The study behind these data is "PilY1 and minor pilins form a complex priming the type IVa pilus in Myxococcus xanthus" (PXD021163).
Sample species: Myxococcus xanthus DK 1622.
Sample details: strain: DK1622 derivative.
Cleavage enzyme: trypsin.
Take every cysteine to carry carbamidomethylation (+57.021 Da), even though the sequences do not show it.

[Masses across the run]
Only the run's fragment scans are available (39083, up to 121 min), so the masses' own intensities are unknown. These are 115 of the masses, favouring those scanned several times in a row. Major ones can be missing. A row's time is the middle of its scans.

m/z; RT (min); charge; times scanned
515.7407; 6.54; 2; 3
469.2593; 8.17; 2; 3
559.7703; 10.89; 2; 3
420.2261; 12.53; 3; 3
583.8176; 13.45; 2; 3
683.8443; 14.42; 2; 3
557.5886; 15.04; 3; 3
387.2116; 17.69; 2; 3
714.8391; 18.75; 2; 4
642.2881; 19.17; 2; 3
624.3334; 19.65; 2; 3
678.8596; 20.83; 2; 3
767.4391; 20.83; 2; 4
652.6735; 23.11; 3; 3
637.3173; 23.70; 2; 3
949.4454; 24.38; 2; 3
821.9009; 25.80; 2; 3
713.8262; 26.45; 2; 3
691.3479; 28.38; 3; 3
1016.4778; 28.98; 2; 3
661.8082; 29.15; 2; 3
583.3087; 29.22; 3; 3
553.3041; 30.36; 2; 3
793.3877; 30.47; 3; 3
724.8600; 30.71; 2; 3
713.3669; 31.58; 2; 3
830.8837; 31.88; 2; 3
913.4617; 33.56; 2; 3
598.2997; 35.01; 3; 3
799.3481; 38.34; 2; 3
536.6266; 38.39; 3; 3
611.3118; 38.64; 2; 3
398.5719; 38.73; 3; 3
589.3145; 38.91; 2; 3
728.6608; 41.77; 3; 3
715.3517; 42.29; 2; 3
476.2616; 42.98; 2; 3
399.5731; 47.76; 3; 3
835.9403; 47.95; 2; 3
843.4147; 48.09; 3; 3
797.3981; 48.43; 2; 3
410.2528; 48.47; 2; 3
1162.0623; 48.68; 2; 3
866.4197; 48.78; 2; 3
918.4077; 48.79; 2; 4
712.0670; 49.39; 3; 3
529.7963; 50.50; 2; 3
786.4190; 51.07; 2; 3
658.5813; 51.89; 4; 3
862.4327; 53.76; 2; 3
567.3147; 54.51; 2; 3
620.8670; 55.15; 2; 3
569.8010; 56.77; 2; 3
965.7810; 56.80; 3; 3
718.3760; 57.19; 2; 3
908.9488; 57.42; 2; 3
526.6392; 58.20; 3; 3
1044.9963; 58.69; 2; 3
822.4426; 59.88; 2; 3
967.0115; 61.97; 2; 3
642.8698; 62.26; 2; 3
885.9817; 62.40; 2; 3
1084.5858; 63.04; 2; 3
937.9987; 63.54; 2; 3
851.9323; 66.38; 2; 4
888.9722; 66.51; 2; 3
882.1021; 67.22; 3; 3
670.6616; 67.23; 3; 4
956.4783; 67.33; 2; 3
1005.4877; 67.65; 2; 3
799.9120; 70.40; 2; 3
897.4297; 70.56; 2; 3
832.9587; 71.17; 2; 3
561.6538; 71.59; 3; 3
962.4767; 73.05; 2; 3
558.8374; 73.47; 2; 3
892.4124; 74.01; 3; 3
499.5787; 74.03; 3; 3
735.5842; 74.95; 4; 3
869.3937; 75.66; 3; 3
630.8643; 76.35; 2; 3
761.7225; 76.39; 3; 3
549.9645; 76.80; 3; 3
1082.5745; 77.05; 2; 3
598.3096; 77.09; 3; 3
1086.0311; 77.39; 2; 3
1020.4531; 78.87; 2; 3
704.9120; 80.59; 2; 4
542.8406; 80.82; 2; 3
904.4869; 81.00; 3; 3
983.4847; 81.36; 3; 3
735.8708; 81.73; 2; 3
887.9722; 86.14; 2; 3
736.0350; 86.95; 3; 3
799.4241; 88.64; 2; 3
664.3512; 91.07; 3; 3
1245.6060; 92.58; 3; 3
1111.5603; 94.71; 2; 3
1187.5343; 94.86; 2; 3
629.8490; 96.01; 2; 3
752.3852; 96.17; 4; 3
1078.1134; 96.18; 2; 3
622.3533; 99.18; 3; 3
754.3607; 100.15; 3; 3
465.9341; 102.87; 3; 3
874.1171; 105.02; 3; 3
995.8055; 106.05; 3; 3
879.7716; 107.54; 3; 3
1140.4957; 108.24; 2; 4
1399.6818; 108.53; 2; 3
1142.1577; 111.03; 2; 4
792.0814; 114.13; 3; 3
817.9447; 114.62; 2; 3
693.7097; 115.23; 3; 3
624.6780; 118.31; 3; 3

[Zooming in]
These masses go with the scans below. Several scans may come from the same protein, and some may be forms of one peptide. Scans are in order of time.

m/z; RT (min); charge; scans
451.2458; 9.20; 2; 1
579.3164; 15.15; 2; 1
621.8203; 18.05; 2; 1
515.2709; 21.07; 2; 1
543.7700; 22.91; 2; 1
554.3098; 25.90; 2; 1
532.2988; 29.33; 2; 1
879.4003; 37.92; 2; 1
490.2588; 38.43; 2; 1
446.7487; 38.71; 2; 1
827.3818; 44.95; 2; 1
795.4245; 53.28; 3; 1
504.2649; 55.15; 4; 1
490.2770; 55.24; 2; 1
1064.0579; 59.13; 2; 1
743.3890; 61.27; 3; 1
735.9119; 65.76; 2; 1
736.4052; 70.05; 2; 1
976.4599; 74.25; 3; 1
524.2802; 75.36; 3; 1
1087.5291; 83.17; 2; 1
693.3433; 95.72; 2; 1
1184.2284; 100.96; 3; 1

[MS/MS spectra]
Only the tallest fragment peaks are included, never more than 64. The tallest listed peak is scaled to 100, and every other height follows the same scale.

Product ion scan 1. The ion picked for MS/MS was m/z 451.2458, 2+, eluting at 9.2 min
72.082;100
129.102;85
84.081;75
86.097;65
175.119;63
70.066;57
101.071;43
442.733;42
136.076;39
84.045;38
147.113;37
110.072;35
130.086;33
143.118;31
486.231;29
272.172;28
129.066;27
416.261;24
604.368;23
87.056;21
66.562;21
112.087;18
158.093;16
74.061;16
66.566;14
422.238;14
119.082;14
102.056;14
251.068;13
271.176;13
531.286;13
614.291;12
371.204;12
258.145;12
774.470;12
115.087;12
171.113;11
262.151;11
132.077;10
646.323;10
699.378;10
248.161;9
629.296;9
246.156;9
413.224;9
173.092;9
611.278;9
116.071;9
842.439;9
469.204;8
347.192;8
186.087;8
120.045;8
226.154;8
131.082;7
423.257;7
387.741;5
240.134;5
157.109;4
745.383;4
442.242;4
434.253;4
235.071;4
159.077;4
Match: RVDN[+0.9840]QLR, 0.99
Peak labels:
  72.082 imm(V)
  84.045 imm(Q-NH3)
  86.097 imm(L/I)
  101.071 imm(Q)
  112.087 imm(R-NH3)
  157.109 y1-H2O
  158.093 y1-NH3
  175.119 y1
  271.176 y2-NH3
  371.204 b3
  416.261 y3
  442.242 precursor-H2O 2+
  442.733 precursor-NH3 2+
  469.204 b4-NH3
  486.231 b4
  531.286 y4
  614.291 b5
  629.296 y5-NH3
  646.323 y5
  745.383 y6

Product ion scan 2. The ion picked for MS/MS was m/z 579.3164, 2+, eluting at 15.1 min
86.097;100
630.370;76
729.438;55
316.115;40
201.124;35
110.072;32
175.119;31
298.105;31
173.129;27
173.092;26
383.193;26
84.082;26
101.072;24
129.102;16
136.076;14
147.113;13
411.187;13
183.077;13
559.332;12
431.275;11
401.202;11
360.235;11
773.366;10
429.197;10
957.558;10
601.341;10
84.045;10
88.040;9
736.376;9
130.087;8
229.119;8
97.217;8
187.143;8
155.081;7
Match: EADIVAQAGRK, 0.99
Peak labels:
  84.045 imm(E-H2O)
  84.082 imm(K-NH3)
  86.097 imm(L/I)
  88.040 imm(D)
  101.072 imm(Q)
  129.102 y1-H2O
  130.087 y1-NH3
  147.113 y1
  173.092 a2
  183.077 b2-H2O
  201.124 int DI-CO
  229.119 int DI
  298.105 b3-H2O
  316.115 b3
  360.235 y3
  401.202 a4
  411.187 b4-H2O
  429.197 b4
  431.275 y4
  559.332 y5
  630.370 y6
  729.438 y7
  957.558 y9

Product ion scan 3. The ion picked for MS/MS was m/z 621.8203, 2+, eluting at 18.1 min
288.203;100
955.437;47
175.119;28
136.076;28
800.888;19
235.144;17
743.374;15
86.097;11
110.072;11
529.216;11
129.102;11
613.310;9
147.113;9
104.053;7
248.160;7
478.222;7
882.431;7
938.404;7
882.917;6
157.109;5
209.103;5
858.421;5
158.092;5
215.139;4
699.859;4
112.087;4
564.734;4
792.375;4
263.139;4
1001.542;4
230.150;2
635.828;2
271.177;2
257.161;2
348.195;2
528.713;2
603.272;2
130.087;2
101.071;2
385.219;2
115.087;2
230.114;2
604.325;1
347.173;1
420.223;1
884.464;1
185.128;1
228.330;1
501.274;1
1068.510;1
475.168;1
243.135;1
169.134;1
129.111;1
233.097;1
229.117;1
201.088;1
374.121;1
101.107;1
Match: RVEGHNFDIR, 0.90
Peak labels:
  86.097 imm(L/I)
  110.072 imm(H)
  112.087 imm(R-NH3)
  157.109 y1-H2O
  158.092 y1-NH3
  175.119 y1
  229.117 int VE
  271.177 y2-NH3
  288.203 y2
  347.173 b6 2+
  385.219 b3
  478.222 b8 2+
  613.310 precursor-NH3 2+
  858.421 y7
  938.404 b8-NH3
  955.437 b8

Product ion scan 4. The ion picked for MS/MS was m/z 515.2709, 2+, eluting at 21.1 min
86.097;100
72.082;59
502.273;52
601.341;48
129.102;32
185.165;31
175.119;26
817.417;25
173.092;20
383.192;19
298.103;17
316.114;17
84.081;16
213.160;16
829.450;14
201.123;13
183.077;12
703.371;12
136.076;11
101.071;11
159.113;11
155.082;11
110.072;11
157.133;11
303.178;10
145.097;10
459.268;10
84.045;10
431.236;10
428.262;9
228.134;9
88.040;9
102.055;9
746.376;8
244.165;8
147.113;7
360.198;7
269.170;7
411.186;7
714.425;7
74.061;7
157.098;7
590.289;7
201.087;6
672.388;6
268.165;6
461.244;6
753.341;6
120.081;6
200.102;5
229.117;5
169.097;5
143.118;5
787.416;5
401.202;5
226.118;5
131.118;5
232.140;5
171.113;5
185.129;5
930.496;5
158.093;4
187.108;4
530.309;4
Relative to scan 2, the neutral mass is about 128.09 Da lighter. Shared peaks include scan 2's b3. Moved by the same mass: that scan's y3 to 232.140 (y2 here), y4 to 303.178 (y3 here), y5 to 431.236 (y4 here), y6 to 502.273 (y5 here), y7 to 601.341 (y6 here).
Match: EADIVAQAGR, 0.99
Peak labels:
  72.082 imm(V)
  84.045 imm(E-H2O)
  86.097 imm(L/I)
  88.040 imm(D)
  101.071 imm(Q)
  102.055 a1
  143.118 int VA-CO
  158.093 y1-NH3
  171.113 int VA
  173.092 a2
  175.119 y1
  183.077 b2-H2O
  185.165 int IV-CO
  200.102 int AQ
  201.087 b2
  201.123 int DI-CO
  213.160 int IV
  229.117 int DI
  232.140 y2
  298.103 b3-H2O
  303.178 y3
  316.114 b3
  411.186 b4-H2O
  431.236 y4
  502.273 y5
  601.341 y6
  714.425 y7
  829.450 y8

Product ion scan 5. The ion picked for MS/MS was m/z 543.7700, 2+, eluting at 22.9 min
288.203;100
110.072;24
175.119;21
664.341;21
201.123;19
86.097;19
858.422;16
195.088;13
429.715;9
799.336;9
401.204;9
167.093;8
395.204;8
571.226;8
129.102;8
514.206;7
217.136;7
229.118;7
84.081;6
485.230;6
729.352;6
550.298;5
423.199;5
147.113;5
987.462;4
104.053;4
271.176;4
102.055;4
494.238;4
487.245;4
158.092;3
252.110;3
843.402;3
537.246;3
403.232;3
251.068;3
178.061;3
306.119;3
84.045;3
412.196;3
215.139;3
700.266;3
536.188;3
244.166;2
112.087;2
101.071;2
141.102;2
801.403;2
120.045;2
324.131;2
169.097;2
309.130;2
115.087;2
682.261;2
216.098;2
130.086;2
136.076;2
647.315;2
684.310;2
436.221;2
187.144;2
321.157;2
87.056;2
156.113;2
Compared with scan 3, this peptide measures about 156.10 Da lighter. Shared peaks include scan 3's y1, y2 and y7. Shifted by that mass: that scan's b3 to 229.118 (b2 here), b8 to 799.336 (b7 here).
Match: VEGHNFDIR, 0.99
Peak labels:
  84.045 imm(E-H2O)
  86.097 imm(L/I)
  87.056 imm(N)
  102.055 imm(E)
  110.072 imm(H)
  112.087 imm(R-NH3)
  158.092 y1-NH3
  167.093 int GH-CO
  175.119 y1
  195.088 int GH
  201.123 a2
  229.118 b2
  252.110 int HN
  271.176 y2-NH3
  288.203 y2
  306.119 int EGH-H2O
  309.130 int GHN
  324.131 int EGH
  395.204 a4
  401.204 y6 2+
  403.232 y3
  423.199 b4
  429.715 y7 2+
  485.230 y8-H2O 2+
  494.238 y8 2+
  514.206 int HNFD
  537.246 b5
  550.298 y4
  647.315 y5-NH3
  664.341 y5
  684.310 b6
  799.336 b7
  801.403 y6
  858.422 y7
  987.462 y8

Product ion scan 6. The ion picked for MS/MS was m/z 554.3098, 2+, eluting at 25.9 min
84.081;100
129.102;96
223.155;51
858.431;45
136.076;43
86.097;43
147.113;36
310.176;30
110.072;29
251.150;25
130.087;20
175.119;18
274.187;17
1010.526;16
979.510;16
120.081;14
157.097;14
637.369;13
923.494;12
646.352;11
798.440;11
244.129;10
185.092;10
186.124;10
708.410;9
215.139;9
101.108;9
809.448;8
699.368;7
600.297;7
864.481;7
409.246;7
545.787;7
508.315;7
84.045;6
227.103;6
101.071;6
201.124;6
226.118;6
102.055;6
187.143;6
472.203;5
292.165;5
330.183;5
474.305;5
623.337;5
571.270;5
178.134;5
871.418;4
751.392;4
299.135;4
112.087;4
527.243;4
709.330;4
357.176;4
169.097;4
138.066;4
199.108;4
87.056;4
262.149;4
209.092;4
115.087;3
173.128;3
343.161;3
Match: KDLQDVVYK, 0.90
Peak labels:
  84.045 imm(Q-NH3)
  84.081 imm(K-NH3)
  86.097 imm(L/I)
  101.071 imm(Q)
  101.108 a1
  129.102 y1-H2O
  130.087 y1-NH3
  136.076 imm(Y)
  147.113 y1
  226.118 b2-H2O
  227.103 b2-NH3
  244.129 b2
  292.165 y2-H2O
  310.176 y2
  343.161 int QDV
  357.176 int DLQ
  409.246 y3
  472.203 int DLQD
  508.315 y4
  545.787 precursor-NH3 2+
  600.297 b5
  623.337 y5
  699.368 b6
  751.392 y6
  798.440 b7
  864.481 y7
  979.510 y8

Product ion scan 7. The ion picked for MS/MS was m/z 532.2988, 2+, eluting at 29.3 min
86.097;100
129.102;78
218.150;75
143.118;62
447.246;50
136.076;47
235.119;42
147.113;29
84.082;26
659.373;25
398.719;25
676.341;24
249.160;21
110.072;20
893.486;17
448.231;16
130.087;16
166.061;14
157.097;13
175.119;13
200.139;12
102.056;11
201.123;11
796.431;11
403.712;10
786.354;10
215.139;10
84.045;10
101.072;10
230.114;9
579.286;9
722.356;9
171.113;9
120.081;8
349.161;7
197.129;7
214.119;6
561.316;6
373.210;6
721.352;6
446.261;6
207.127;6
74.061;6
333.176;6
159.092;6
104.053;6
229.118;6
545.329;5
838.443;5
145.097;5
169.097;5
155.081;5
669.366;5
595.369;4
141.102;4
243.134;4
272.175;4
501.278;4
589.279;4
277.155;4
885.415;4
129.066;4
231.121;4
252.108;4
Match: GIPHNVLN[+0.9840]AK, 0.99
Peak labels:
  84.082 imm(K-NH3)
  86.097 imm(L/I)
  110.072 imm(H)
  129.102 y1-H2O
  130.087 y1-NH3
  143.118 a2
  147.113 y1
  171.113 b2
  200.139 y2-H2O
  201.123 y2-NH3
  214.119 int NV
  218.150 y2
  229.118 int LN[+0.9840]
  235.119 int PH
  252.108 int HN
  333.176 y3
  349.161 int PHN
  398.719 y7 2+
  446.261 y4
  447.246 y8 2+
  448.231 int PHNV
  545.329 y5
  561.316 int PHNVL
  659.373 y6
  676.341 int PHNVLN[+0.9840]
  796.431 y7
  893.486 y8

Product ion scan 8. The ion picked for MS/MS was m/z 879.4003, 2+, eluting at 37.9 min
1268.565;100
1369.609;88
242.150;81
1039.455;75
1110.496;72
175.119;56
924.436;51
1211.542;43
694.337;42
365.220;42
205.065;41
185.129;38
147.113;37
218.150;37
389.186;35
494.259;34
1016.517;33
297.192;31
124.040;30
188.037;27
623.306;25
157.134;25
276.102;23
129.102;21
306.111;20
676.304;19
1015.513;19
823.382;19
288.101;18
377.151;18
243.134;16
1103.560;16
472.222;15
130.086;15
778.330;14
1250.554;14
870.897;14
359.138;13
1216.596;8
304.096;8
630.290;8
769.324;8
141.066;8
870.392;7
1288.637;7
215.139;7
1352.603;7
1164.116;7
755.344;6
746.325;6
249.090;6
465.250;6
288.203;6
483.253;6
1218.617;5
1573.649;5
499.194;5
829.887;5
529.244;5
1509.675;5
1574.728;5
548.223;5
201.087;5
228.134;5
Match: LAGM[+15.9949]TGTADTEAEEFAK, 0.99
Peak labels:
  129.102 y1-H2O
  130.086 y1-NH3
  147.113 y1
  157.134 a2
  185.129 b2
  201.087 int EA
  205.065 int GM[+15.9949]
  218.150 y2
  242.150 b3
  249.090 int M[+15.9949]T
  276.102 int AGM[+15.9949]
  288.101 int GM[+15.9949]T-H2O
  306.111 int GM[+15.9949]T
  365.220 y3
  377.151 int AGM[+15.9949]T
  389.186 b4
  472.222 b5-H2O
  483.253 b6-CH4SO
  494.259 y4
  529.244 b6-H2O
  623.306 y5
  630.290 b7-H2O
  676.304 y13-H2O 2+
  694.337 y6
  778.330 y15-H2O 2+
  823.382 y7
  870.392 precursor-H2O 2+
  870.897 precursor-H2O 2+ isotope
  924.436 y8
  1039.455 y9
  1110.496 y10
  1211.542 y11
  1250.554 y12-H2O
  1268.565 y12
  1369.609 y13
  1509.675 y15-CH4SO

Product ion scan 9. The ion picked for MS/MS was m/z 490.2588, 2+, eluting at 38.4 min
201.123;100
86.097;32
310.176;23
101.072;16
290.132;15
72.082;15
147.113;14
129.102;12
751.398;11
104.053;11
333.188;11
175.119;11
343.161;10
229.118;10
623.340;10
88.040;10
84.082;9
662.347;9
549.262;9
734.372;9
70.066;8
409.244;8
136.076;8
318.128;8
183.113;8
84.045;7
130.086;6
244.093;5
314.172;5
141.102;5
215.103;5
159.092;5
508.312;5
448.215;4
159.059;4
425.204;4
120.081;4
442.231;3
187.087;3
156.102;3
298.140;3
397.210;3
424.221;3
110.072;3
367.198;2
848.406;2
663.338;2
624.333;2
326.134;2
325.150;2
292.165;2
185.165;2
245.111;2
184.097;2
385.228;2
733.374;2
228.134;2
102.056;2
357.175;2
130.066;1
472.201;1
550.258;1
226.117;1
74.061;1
Relative to scan 6, this peptide measures about 128.10 Da lighter. Shared peaks include scan 6's y1, y2, y3, y4, y5 and y6. Moved by the same mass: that scan's b5 to 472.201 (b4 here).
Match: DLQDVVYK, 0.99
Peak labels:
  72.082 imm(V)
  84.045 imm(Q-NH3)
  84.082 imm(K-NH3)
  86.097 imm(L/I)
  88.040 a1
  101.072 imm(Q)
  129.102 y1-H2O
  130.086 y1-NH3
  136.076 imm(Y)
  147.113 y1
  201.123 a2
  215.103 int DV
  229.118 b2
  244.093 int QD
  292.165 y2-H2O
  310.176 y2
  314.172 int DVV
  343.161 int QDV
  357.175 b3
  367.198 y6-H2O 2+
  409.244 y3
  442.231 int QDVV
  472.201 b4
  508.312 y4
  623.340 y5
  734.372 y6-NH3
  751.398 y6

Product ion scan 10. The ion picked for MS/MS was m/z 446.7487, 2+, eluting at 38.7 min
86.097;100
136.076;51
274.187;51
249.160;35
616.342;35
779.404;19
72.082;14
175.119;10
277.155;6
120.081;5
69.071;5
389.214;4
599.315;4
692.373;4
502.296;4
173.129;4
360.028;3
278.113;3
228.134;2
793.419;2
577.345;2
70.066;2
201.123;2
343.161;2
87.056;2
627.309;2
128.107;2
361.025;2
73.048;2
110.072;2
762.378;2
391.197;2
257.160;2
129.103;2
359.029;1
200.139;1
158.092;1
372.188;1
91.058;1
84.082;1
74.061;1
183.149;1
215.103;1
Match: IYNLDVR, 0.99
Peak labels:
  72.082 imm(V)
  86.097 imm(L/I)
  87.056 imm(N)
  136.076 imm(Y)
  158.092 y1-NH3
  175.119 y1
  200.139 int NL-CO
  215.103 int DV
  228.134 int NL
  249.160 a2
  257.160 y2-NH3
  274.187 y2
  277.155 b2
  278.113 int YN
  343.161 int NLD
  372.188 y3-NH3
  389.214 y3
  391.197 b3
  502.296 y4
  599.315 y5-NH3
  616.342 y5
  762.378 y6-NH3
  779.404 y6

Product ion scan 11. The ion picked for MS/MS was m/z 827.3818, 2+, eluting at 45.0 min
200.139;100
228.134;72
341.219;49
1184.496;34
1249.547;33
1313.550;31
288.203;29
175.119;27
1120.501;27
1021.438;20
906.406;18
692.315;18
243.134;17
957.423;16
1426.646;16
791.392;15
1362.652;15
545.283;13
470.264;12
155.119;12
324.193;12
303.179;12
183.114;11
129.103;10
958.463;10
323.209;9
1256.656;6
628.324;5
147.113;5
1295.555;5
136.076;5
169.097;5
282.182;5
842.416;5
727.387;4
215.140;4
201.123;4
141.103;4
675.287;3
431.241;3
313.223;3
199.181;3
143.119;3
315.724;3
Match: NLLEYDDVM[+15.9949]NQQR, 0.99
Peak labels:
  136.076 imm(Y)
  175.119 y1
  200.139 a2
  215.140 int LE-CO
  228.134 b2
  243.134 int LE
  303.179 y2
  313.223 a3
  323.209 b3-H2O
  324.193 b3-NH3
  341.219 b3
  431.241 y3
  470.264 b4
  545.283 y4
  675.287 y5-NH3
  692.315 y5
  727.387 y6-CH4SO
  791.392 y6
  842.416 y7-CH4SO
  906.406 y7
  1021.438 y8
  1120.501 y9-CH4SO
  1184.496 y9
  1249.547 y10-CH4SO
  1295.555 y10-H2O
  1313.550 y10
  1426.646 y11

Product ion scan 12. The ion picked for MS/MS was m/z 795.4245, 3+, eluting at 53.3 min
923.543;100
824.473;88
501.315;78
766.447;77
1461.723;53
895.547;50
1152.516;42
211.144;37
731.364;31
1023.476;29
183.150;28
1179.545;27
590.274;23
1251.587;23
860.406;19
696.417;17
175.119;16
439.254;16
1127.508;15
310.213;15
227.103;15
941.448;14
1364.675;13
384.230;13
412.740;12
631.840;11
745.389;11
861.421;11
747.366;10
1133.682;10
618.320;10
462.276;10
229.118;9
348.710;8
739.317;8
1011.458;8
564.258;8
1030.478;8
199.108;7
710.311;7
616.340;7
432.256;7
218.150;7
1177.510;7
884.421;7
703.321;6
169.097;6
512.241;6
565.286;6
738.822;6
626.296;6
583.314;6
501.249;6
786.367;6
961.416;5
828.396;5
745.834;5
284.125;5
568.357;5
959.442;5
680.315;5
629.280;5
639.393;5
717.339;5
Match: RQVLAAGAGVPLVEYDEDPKTR, 0.99
Peak labels:
  175.119 y1
  183.150 int PL-CO
  211.144 int PL
  229.118 int VE
  310.213 int VPL
  348.710 b7 2+
  412.740 b9 2+
  439.254 int PLVE
  462.276 b10 2+
  501.315 y4
  512.241 y8 2+
  568.357 b5
  616.340 y5
  626.296 y10 2+
  639.393 b6
  696.417 b7
  731.364 y12 2+
  745.389 y6
  824.473 b9
  860.406 y7
  895.547 a10
  923.543 b10
  1023.476 y8
  1133.682 b12
  1152.516 y9
  1251.587 y10
  1364.675 y11
  1461.723 y12
Looks chimeric with: DAPEPAETTDGFWR (2+, m/z 796.36): b3 284.125, y4 565.286, y5 680.315, y8 1011.458, y10 1179.545

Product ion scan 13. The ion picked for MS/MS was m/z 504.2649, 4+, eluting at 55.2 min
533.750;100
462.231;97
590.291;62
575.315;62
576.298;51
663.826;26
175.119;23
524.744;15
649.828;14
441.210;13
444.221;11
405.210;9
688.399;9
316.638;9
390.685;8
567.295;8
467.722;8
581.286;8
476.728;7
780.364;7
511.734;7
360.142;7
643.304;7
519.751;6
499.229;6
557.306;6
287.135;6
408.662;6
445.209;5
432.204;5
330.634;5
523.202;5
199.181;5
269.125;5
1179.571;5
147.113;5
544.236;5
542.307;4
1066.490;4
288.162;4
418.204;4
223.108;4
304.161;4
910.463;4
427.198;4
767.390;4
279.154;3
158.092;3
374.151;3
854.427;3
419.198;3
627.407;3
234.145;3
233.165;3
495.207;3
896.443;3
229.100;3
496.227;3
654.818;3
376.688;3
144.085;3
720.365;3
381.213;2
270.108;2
Match: EREEVHTAGGLFIIGTER, 0.99
Peak labels:
  158.092 y1-NH3
  175.119 y1
  223.108 y4-NH3 2+
  269.125 b2-NH3
  279.154 y5-H2O 2+
  287.135 y2-NH3
  288.162 y5 2+
  304.161 y2
  390.685 b6 2+
  405.210 y3
  432.204 b7-H2O 2+
  441.210 b7 2+
  444.221 y4-H2O
  445.209 y4-NH3
  462.231 y4
  467.722 b8-H2O 2+
  476.728 b8 2+
  524.744 b10-H2O 2+
  533.750 b10 2+
  544.236 b4
  557.306 y5-H2O
  575.315 y5
  581.286 b11-H2O 2+
  590.291 b11 2+
  643.304 b5
  654.818 b12-H2O 2+
  663.826 b12 2+
  688.399 y6
  720.365 b13 2+
  780.364 b6
  1066.490 b10
  1179.571 b11

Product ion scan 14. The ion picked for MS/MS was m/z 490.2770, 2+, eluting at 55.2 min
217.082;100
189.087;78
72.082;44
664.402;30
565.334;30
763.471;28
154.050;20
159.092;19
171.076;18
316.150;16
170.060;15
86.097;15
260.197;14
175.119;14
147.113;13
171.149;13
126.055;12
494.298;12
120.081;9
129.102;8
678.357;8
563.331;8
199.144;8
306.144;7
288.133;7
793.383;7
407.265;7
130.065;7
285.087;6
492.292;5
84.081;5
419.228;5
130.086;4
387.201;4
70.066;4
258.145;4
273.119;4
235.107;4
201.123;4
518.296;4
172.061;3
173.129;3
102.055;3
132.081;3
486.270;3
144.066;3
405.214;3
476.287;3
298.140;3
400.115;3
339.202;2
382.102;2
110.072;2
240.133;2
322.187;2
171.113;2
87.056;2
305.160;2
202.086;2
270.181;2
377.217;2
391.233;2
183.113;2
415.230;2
Match: SEVVASFLK, 0.99
Peak labels:
  72.082 imm(V)
  84.081 imm(K-NH3)
  86.097 imm(L/I)
  102.055 imm(E)
  120.081 imm(F)
  129.102 y1-H2O
  130.086 y1-NH3
  147.113 y1
  171.113 int VA
  171.149 int VV-CO
  189.087 a2
  199.144 int VV
  217.082 b2
  235.107 int SF
  240.133 int VAS-H2O
  258.145 int VAS
  260.197 y2
  270.181 int VVA
  288.133 int ASF-H2O
  298.140 b3-H2O
  306.144 int ASF
  316.150 b3
  405.214 int VASF
  407.265 y3
  419.228 int ASFL
  476.287 y4-H2O
  494.298 y4
  565.334 y5
  664.402 y6
  763.471 y7
Looks chimeric with: WDDAGIFR (2+, m/z 490.24): y1 175.119, y2 322.187, y4 492.292, y5 563.331, y6 678.357, y7 793.383

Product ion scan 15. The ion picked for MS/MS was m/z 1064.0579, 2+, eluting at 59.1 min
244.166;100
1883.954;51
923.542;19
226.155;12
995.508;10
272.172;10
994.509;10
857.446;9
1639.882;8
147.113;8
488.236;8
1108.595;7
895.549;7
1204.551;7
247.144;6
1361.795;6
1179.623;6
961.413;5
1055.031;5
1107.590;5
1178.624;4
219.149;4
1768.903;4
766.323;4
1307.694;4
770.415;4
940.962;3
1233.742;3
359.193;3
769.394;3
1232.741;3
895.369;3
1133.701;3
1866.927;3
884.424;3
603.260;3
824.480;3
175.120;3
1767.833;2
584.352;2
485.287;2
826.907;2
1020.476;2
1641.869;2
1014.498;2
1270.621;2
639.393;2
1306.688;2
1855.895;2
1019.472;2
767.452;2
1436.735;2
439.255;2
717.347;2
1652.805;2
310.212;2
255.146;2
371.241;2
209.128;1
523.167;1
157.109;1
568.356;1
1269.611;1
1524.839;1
Compared with scan 12, the neutral mass is about 257.15 Da lighter. Shared peaks include that scan's b5, b6, b9 and b10. Shifted by that mass: that scan's y4 to 244.166 (y2 here), y5 to 359.193 (y3 here), y6 to 488.236 (y4 here), y7 to 603.260 (y5 here), y8 to 766.323 (y6 here).
Match: RQVLAAGAGVPLVEYDEDPK, 0.99
Peak labels:
  147.113 y1
  226.155 y2-H2O
  244.166 y2
  310.212 int VPL
  359.193 y3
  439.255 int PLVE
  488.236 y4
  523.167 int YDED
  568.356 b5
  603.260 y5
  639.393 b6
  717.347 int PLVEYD
  766.323 y6
  767.452 b8
  824.480 b9
  895.369 y7
  895.549 a10
  923.542 b10
  1232.741 b13
  1233.742 b13 isotope
  1361.795 b14
  1524.839 b15
  1639.882 b16
  1768.903 b17
  1866.927 b18-NH3
  1883.954 b18

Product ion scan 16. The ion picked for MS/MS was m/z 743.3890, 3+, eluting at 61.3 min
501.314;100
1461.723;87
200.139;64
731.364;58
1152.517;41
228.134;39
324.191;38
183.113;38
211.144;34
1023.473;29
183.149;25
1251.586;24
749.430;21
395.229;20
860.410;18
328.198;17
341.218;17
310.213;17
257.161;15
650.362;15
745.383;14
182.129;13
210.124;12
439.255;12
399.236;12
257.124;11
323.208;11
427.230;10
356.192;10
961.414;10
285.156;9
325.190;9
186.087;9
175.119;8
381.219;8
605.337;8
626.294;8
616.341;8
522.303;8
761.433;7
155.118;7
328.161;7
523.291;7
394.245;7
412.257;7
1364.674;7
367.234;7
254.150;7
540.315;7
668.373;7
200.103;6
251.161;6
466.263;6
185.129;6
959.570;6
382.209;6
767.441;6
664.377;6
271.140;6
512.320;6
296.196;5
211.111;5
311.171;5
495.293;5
Against scan 12, the neutral mass is about 156.11 Da lighter. The peaks in common include scan 12's y7, y8, y9, y10, y10 2+, y11, y12 and y12 2+. Moved by the same mass: that scan's b5 to 412.257 (b4 here), b7 to 540.315 (b6 here), b9 to 668.373 (b8 here), b10 to 767.441 (b9 here).
Match: QVLAAGAGVPLVEYDEDPKTR, 0.99
Peak labels:
  175.119 y1
  183.149 int PL-CO
  185.129 int LA
  186.087 int GAG
  200.103 int AAG
  200.139 a2
  210.124 b2-H2O
  211.111 b2-NH3
  211.144 int PL
  228.134 b2
  251.161 y4 2+
  254.150 int GVP
  257.124 int AGAG
  271.140 int AAGA
  285.156 int GAGV
  310.213 int VPL
  323.208 b3-H2O
  324.191 b3-NH3
  341.218 b3
  367.234 int GVPL
  394.245 b4-H2O
  395.229 b4-NH3
  412.257 b4
  439.255 int PLVE
  466.263 b5-NH3
  501.314 y4
  512.320 a6
  522.303 b6-H2O
  523.291 b6-NH3
  540.315 b6
  616.341 y5
  626.294 y10 2+
  650.362 b8-H2O
  668.373 b8
  731.364 y12 2+
  745.383 y6
  749.430 b9-H2O
  767.441 b9
  860.410 y7
  959.570 b11-H2O
  1023.473 y8
  1152.517 y9
  1251.586 y10
  1364.674 y11
  1461.723 y12

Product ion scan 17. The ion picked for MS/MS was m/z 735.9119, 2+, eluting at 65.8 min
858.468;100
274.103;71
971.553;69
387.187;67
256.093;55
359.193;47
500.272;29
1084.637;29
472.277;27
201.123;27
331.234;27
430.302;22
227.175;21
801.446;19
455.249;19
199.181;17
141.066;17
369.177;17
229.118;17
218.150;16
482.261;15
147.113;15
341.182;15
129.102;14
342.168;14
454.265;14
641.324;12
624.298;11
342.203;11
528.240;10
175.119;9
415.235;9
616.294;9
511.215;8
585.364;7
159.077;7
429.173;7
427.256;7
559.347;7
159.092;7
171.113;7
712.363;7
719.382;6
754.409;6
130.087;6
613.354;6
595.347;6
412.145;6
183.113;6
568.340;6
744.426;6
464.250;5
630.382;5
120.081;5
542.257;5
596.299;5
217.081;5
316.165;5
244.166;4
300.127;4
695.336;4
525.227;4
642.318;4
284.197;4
Match: GTDILLGGNAEVLAK, 0.99
Peak labels:
  129.102 y1-H2O
  130.087 y1-NH3
  141.066 b2-H2O
  147.113 y1
  159.077 b2
  171.113 int LG
  199.181 int IL-CO
  201.123 y2-NH3
  217.081 int TD
  218.150 y2
  227.175 int IL
  229.118 int DI
  256.093 b3-H2O
  274.103 b3
  284.197 int LLG
  331.234 y3
  342.203 int DIL
  359.193 a4
  369.177 b4-H2O
  387.187 b4
  430.302 y4
  472.277 a5
  482.261 b5-H2O
  500.272 b5
  559.347 y5
  585.364 a6
  595.347 b6-H2O
  613.354 b6
  630.382 y6
  744.426 y7
  801.446 y8
  858.468 y9
  971.553 y10
  1084.637 y11

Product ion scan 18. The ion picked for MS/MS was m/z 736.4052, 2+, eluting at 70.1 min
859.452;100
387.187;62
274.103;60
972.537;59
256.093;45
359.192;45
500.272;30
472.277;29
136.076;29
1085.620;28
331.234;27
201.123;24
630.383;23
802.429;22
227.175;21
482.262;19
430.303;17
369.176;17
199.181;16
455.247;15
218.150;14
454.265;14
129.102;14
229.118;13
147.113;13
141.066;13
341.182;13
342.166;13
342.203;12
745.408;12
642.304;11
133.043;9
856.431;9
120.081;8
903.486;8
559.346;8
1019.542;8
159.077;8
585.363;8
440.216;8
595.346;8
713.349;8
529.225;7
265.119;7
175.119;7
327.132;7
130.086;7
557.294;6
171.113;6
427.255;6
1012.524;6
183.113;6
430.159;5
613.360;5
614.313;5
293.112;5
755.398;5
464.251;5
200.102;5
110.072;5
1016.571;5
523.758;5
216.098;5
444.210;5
Compared with scan 17, the neutral mass is about 0.99 Da heavier. Shared peaks include scan 17's b5, b6, y1, y2, y3, y4, y5 and y6. Moved by the same mass: that scan's y7 to 745.408, y8 to 802.429, y9 to 859.452, y10 to 972.537, y11 to 1085.620.
Match: GTDILLGGN[+0.9840]AEVLAK, 0.99
Peak labels:
  129.102 y1-H2O
  130.086 y1-NH3
  141.066 b2-H2O
  147.113 y1
  159.077 b2
  171.113 int LG
  199.181 int IL-CO
  201.123 y2-NH3
  218.150 y2
  227.175 int IL
  229.118 int DI
  256.093 b3-H2O
  274.103 b3
  331.234 y3
  342.203 int DIL
  359.192 a4
  369.176 b4-H2O
  387.187 b4
  430.303 y4
  472.277 a5
  482.262 b5-H2O
  500.272 b5
  559.346 y5
  585.363 a6
  595.346 b6-H2O
  613.360 b6
  630.383 y6
  745.408 y7
  802.429 y8
  859.452 y9
  972.537 y10
  1085.620 y11

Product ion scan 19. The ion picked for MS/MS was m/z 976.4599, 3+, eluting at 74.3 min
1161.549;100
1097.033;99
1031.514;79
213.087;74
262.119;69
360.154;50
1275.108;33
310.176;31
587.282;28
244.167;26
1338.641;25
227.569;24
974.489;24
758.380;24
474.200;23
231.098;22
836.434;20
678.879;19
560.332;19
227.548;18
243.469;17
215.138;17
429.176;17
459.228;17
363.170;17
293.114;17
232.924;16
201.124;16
Match: ETFNLEMNFEGVGNREELQEHIYK at M+1, 0.90
Peak labels:
  213.087 b2-H2O
  231.098 b2
  262.119 int FN
  310.176 y2
  360.154 b3-H2O
  363.170 int TFN
  474.200 b4-H2O
  587.282 b5-H2O
  758.380 y12 2+
  836.434 y14 2+
  974.489 y16 2+
  1031.514 y17 2+
  1097.033 y18 2+
  1161.549 y19 2+
  1275.108 y21 2+

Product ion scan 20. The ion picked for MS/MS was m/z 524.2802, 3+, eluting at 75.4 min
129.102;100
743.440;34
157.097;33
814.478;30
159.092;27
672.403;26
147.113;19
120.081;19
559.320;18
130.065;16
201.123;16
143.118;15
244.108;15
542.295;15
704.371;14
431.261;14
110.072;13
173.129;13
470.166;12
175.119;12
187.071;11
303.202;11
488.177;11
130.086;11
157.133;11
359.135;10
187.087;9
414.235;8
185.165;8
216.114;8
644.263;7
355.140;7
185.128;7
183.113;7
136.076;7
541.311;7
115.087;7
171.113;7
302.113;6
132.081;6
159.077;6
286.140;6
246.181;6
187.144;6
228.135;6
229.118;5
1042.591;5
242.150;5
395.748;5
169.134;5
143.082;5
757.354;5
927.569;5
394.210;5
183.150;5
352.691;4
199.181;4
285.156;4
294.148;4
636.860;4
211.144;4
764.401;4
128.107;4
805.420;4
Match: GVEGWDIAALQQGVK, 0.99
Peak labels:
  115.087 int AA-CO
  129.102 a2
  130.086 y1-NH3
  143.082 int AA
  147.113 y1
  157.097 b2
  157.133 int IA-CO
  159.077 int EG-CO
  159.092 imm(W)
  185.128 int IA
  187.071 int EG
  201.123 int VE-CO
  216.114 int GW-CO
  229.118 int VE
  242.150 int LQ
  244.108 int GW
  246.181 y2
  285.156 int QGV
  286.140 b3
  302.113 int WD
  303.202 y3
  359.135 int GWD
  414.235 y4-NH3
  431.261 y4
  488.177 int EGWD
  542.295 y5-NH3
  559.320 y5
  644.263 b6
  672.403 y6
  743.440 y7
  757.354 b7
  814.478 y8
  927.569 y9
  1042.591 y10

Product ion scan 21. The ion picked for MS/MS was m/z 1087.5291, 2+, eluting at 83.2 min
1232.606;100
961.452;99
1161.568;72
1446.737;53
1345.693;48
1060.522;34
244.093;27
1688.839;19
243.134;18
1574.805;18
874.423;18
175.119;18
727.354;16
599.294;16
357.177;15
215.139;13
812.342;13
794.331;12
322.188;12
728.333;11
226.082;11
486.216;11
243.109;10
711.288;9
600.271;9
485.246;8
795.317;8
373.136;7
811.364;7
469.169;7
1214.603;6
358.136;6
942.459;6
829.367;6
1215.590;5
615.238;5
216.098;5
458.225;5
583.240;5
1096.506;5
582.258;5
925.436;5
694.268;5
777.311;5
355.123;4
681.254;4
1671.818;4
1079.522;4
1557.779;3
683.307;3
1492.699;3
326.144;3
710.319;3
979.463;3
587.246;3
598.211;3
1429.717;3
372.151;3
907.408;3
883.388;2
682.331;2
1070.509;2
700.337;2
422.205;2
Match: IENENQTLATVSFQNYFR, 0.99
Peak labels:
  175.119 y1
  215.139 a2
  216.098 int EN-CO
  226.082 int EN-H2O
  243.109 int NQ
  243.134 b2
  244.093 int EN
  322.188 y2
  355.123 int ENE-H2O
  357.177 b3
  358.136 int NEN
  372.151 int ENQ
  373.136 int ENE
  458.225 a4
  485.246 y3
  486.216 b4
  582.258 b5-H2O
  583.240 b5-NH3
  599.294 y4
  710.319 b6-H2O
  711.288 b6-NH3
  727.354 y5
  811.364 b7-H2O
  812.342 b7-NH3
  829.367 b7
  874.423 y6
  925.436 b8-NH3
  942.459 b8
  961.452 y7
  1060.522 y8
  1161.568 y9
  1214.603 y10-H2O
  1215.590 y10-NH3
  1232.606 y10
  1345.693 y11
  1446.737 y12
  1574.805 y13
  1688.839 y14

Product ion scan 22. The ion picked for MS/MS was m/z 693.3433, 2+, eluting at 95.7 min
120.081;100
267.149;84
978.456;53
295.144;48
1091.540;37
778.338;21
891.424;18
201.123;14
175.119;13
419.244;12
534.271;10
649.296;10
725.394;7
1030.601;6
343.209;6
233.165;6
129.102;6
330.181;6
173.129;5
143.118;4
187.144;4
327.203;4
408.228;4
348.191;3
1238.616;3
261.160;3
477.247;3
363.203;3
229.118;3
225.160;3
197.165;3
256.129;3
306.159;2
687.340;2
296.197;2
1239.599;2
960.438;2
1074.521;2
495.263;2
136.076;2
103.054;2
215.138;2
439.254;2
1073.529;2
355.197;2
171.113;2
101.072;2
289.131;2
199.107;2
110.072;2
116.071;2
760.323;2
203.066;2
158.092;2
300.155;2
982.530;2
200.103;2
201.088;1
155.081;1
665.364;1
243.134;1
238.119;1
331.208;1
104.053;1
Match: FFLSLEDDLMR, 0.99
Peak labels:
  104.053 imm(M)
  120.081 imm(F)
  158.092 y1-NH3
  173.129 int LS-CO
  175.119 y1
  201.123 int LS
  215.138 int LE-CO
  229.118 int DL
  233.165 int FL-CO
  243.134 int LE
  261.160 int FL
  267.149 a2
  289.131 y2-NH3
  295.144 b2
  306.159 y2
  330.181 int FLS-H2O
  348.191 int FLS
  408.228 b3
  419.244 y3
  477.247 b4-H2O
  495.263 b4
  534.271 y4
  649.296 y5
  760.323 y6-H2O
  778.338 y6
  891.424 y7
  960.438 y8-H2O
  978.456 y8
  1073.529 y9-H2O
  1074.521 y9-NH3
  1091.540 y9
  1238.616 y10

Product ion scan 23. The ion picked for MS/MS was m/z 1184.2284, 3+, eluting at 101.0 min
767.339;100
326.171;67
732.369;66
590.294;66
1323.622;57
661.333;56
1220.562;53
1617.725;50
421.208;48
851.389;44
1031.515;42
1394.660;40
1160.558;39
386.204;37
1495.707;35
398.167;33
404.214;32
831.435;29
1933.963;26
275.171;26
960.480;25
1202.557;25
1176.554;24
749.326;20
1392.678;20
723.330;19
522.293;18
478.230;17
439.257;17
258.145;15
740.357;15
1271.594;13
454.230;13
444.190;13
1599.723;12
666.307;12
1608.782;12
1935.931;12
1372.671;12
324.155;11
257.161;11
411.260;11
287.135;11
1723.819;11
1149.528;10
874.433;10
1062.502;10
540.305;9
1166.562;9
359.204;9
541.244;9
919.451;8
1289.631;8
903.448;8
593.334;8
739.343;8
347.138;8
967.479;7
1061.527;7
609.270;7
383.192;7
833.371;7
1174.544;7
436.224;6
Match: ASMGPPPEPPTSAPDGQPLDLTAYEAEVAAWEQK, 0.99
Peak labels:
  257.161 y2-H2O
  258.145 y2-NH3
  275.171 y2
  287.135 y4-NH3 2+
  324.155 int PPE
  326.171 int PLD
  347.138 b4
  383.192 int PPTS
  386.204 y3-H2O
  398.167 int PDGQ
  404.214 y3
  421.208 int PPPE
  439.257 int PLDL
  444.190 b5
  454.230 int QPLD
  540.305 int PLDLT
  541.244 b6
  590.294 y4
  661.333 y5
  732.369 y6
  739.343 a8
  749.326 b8-H2O
  767.339 b8
  831.435 y7
  960.480 y8
  967.479 y17 2+
  1031.515 y9
  1062.502 b11
  1149.528 b12
  1160.558 y10
  1202.557 b13-H2O
  1220.562 b13
  1323.622 y11
  1392.678 y26 2+
  1394.660 y12
  1495.707 y13
  1599.723 b17-H2O
  1608.782 y14
  1617.725 b17
  1723.819 y15
  1933.963 y17

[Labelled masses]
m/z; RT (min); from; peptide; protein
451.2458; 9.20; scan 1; RVDN[+0.9840]QLR; secA
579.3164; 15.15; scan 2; EADIVAQAGRK; secA
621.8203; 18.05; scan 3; RVEGHNFDIR; secA
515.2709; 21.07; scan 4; EADIVAQAGR; secA
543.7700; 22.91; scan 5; VEGHNFDIR; secA
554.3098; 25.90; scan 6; KDLQDVVYK; secA
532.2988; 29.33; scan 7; GIPHNVLN[+0.9840]AK; secA
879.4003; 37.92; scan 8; LAGM[+15.9949]TGTADTEAEEFAK; secA
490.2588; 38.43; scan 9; DLQDVVYK; secA
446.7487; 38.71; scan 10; IYNLDVR; secA
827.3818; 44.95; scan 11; NLLEYDDVM[+15.9949]NQQR; secA
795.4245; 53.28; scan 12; RQVLAAGAGVPLVEYDEDPKTR; secA
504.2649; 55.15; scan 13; EREEVHTAGGLFIIGTER; secA
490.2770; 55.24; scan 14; SEVVASFLK; secA
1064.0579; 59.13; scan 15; RQVLAAGAGVPLVEYDEDPK; secA
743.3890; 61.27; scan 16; QVLAAGAGVPLVEYDEDPKTR; secA
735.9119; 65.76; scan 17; GTDILLGGNAEVLAK; secA
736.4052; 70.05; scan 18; GTDILLGGN[+0.9840]AEVLAK; secA
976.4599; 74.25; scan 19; ETFNLEMNFEGVGNREELQEHIYK at M+1; secA
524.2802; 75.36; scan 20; GVEGWDIAALQQGVK; secA
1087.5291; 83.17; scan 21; IENENQTLATVSFQNYFR; secA
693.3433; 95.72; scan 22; FFLSLEDDLMR; secA
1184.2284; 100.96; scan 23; ASMGPPPEPPTSAPDGQPLDLTAYEAEVAAWEQK; secA

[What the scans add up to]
- Scans 1, 2, 3, 4, 5, 6, 7, 8, 9, 10, 11, 12, 13, 14, 15, 16, 17, 18, 19, 20, 21, 22 and 23: 22 peptides of Protein translocase subunit SecA (secA, Q1D1H8). These scans cover residues 347-364, 369-392, 403-411, 444-452, 455-464, 469-479, 492-540, 555-572, 577-583, 597-607, 644-653, 655-667, 675-696 and 734-772 of its 940 residues.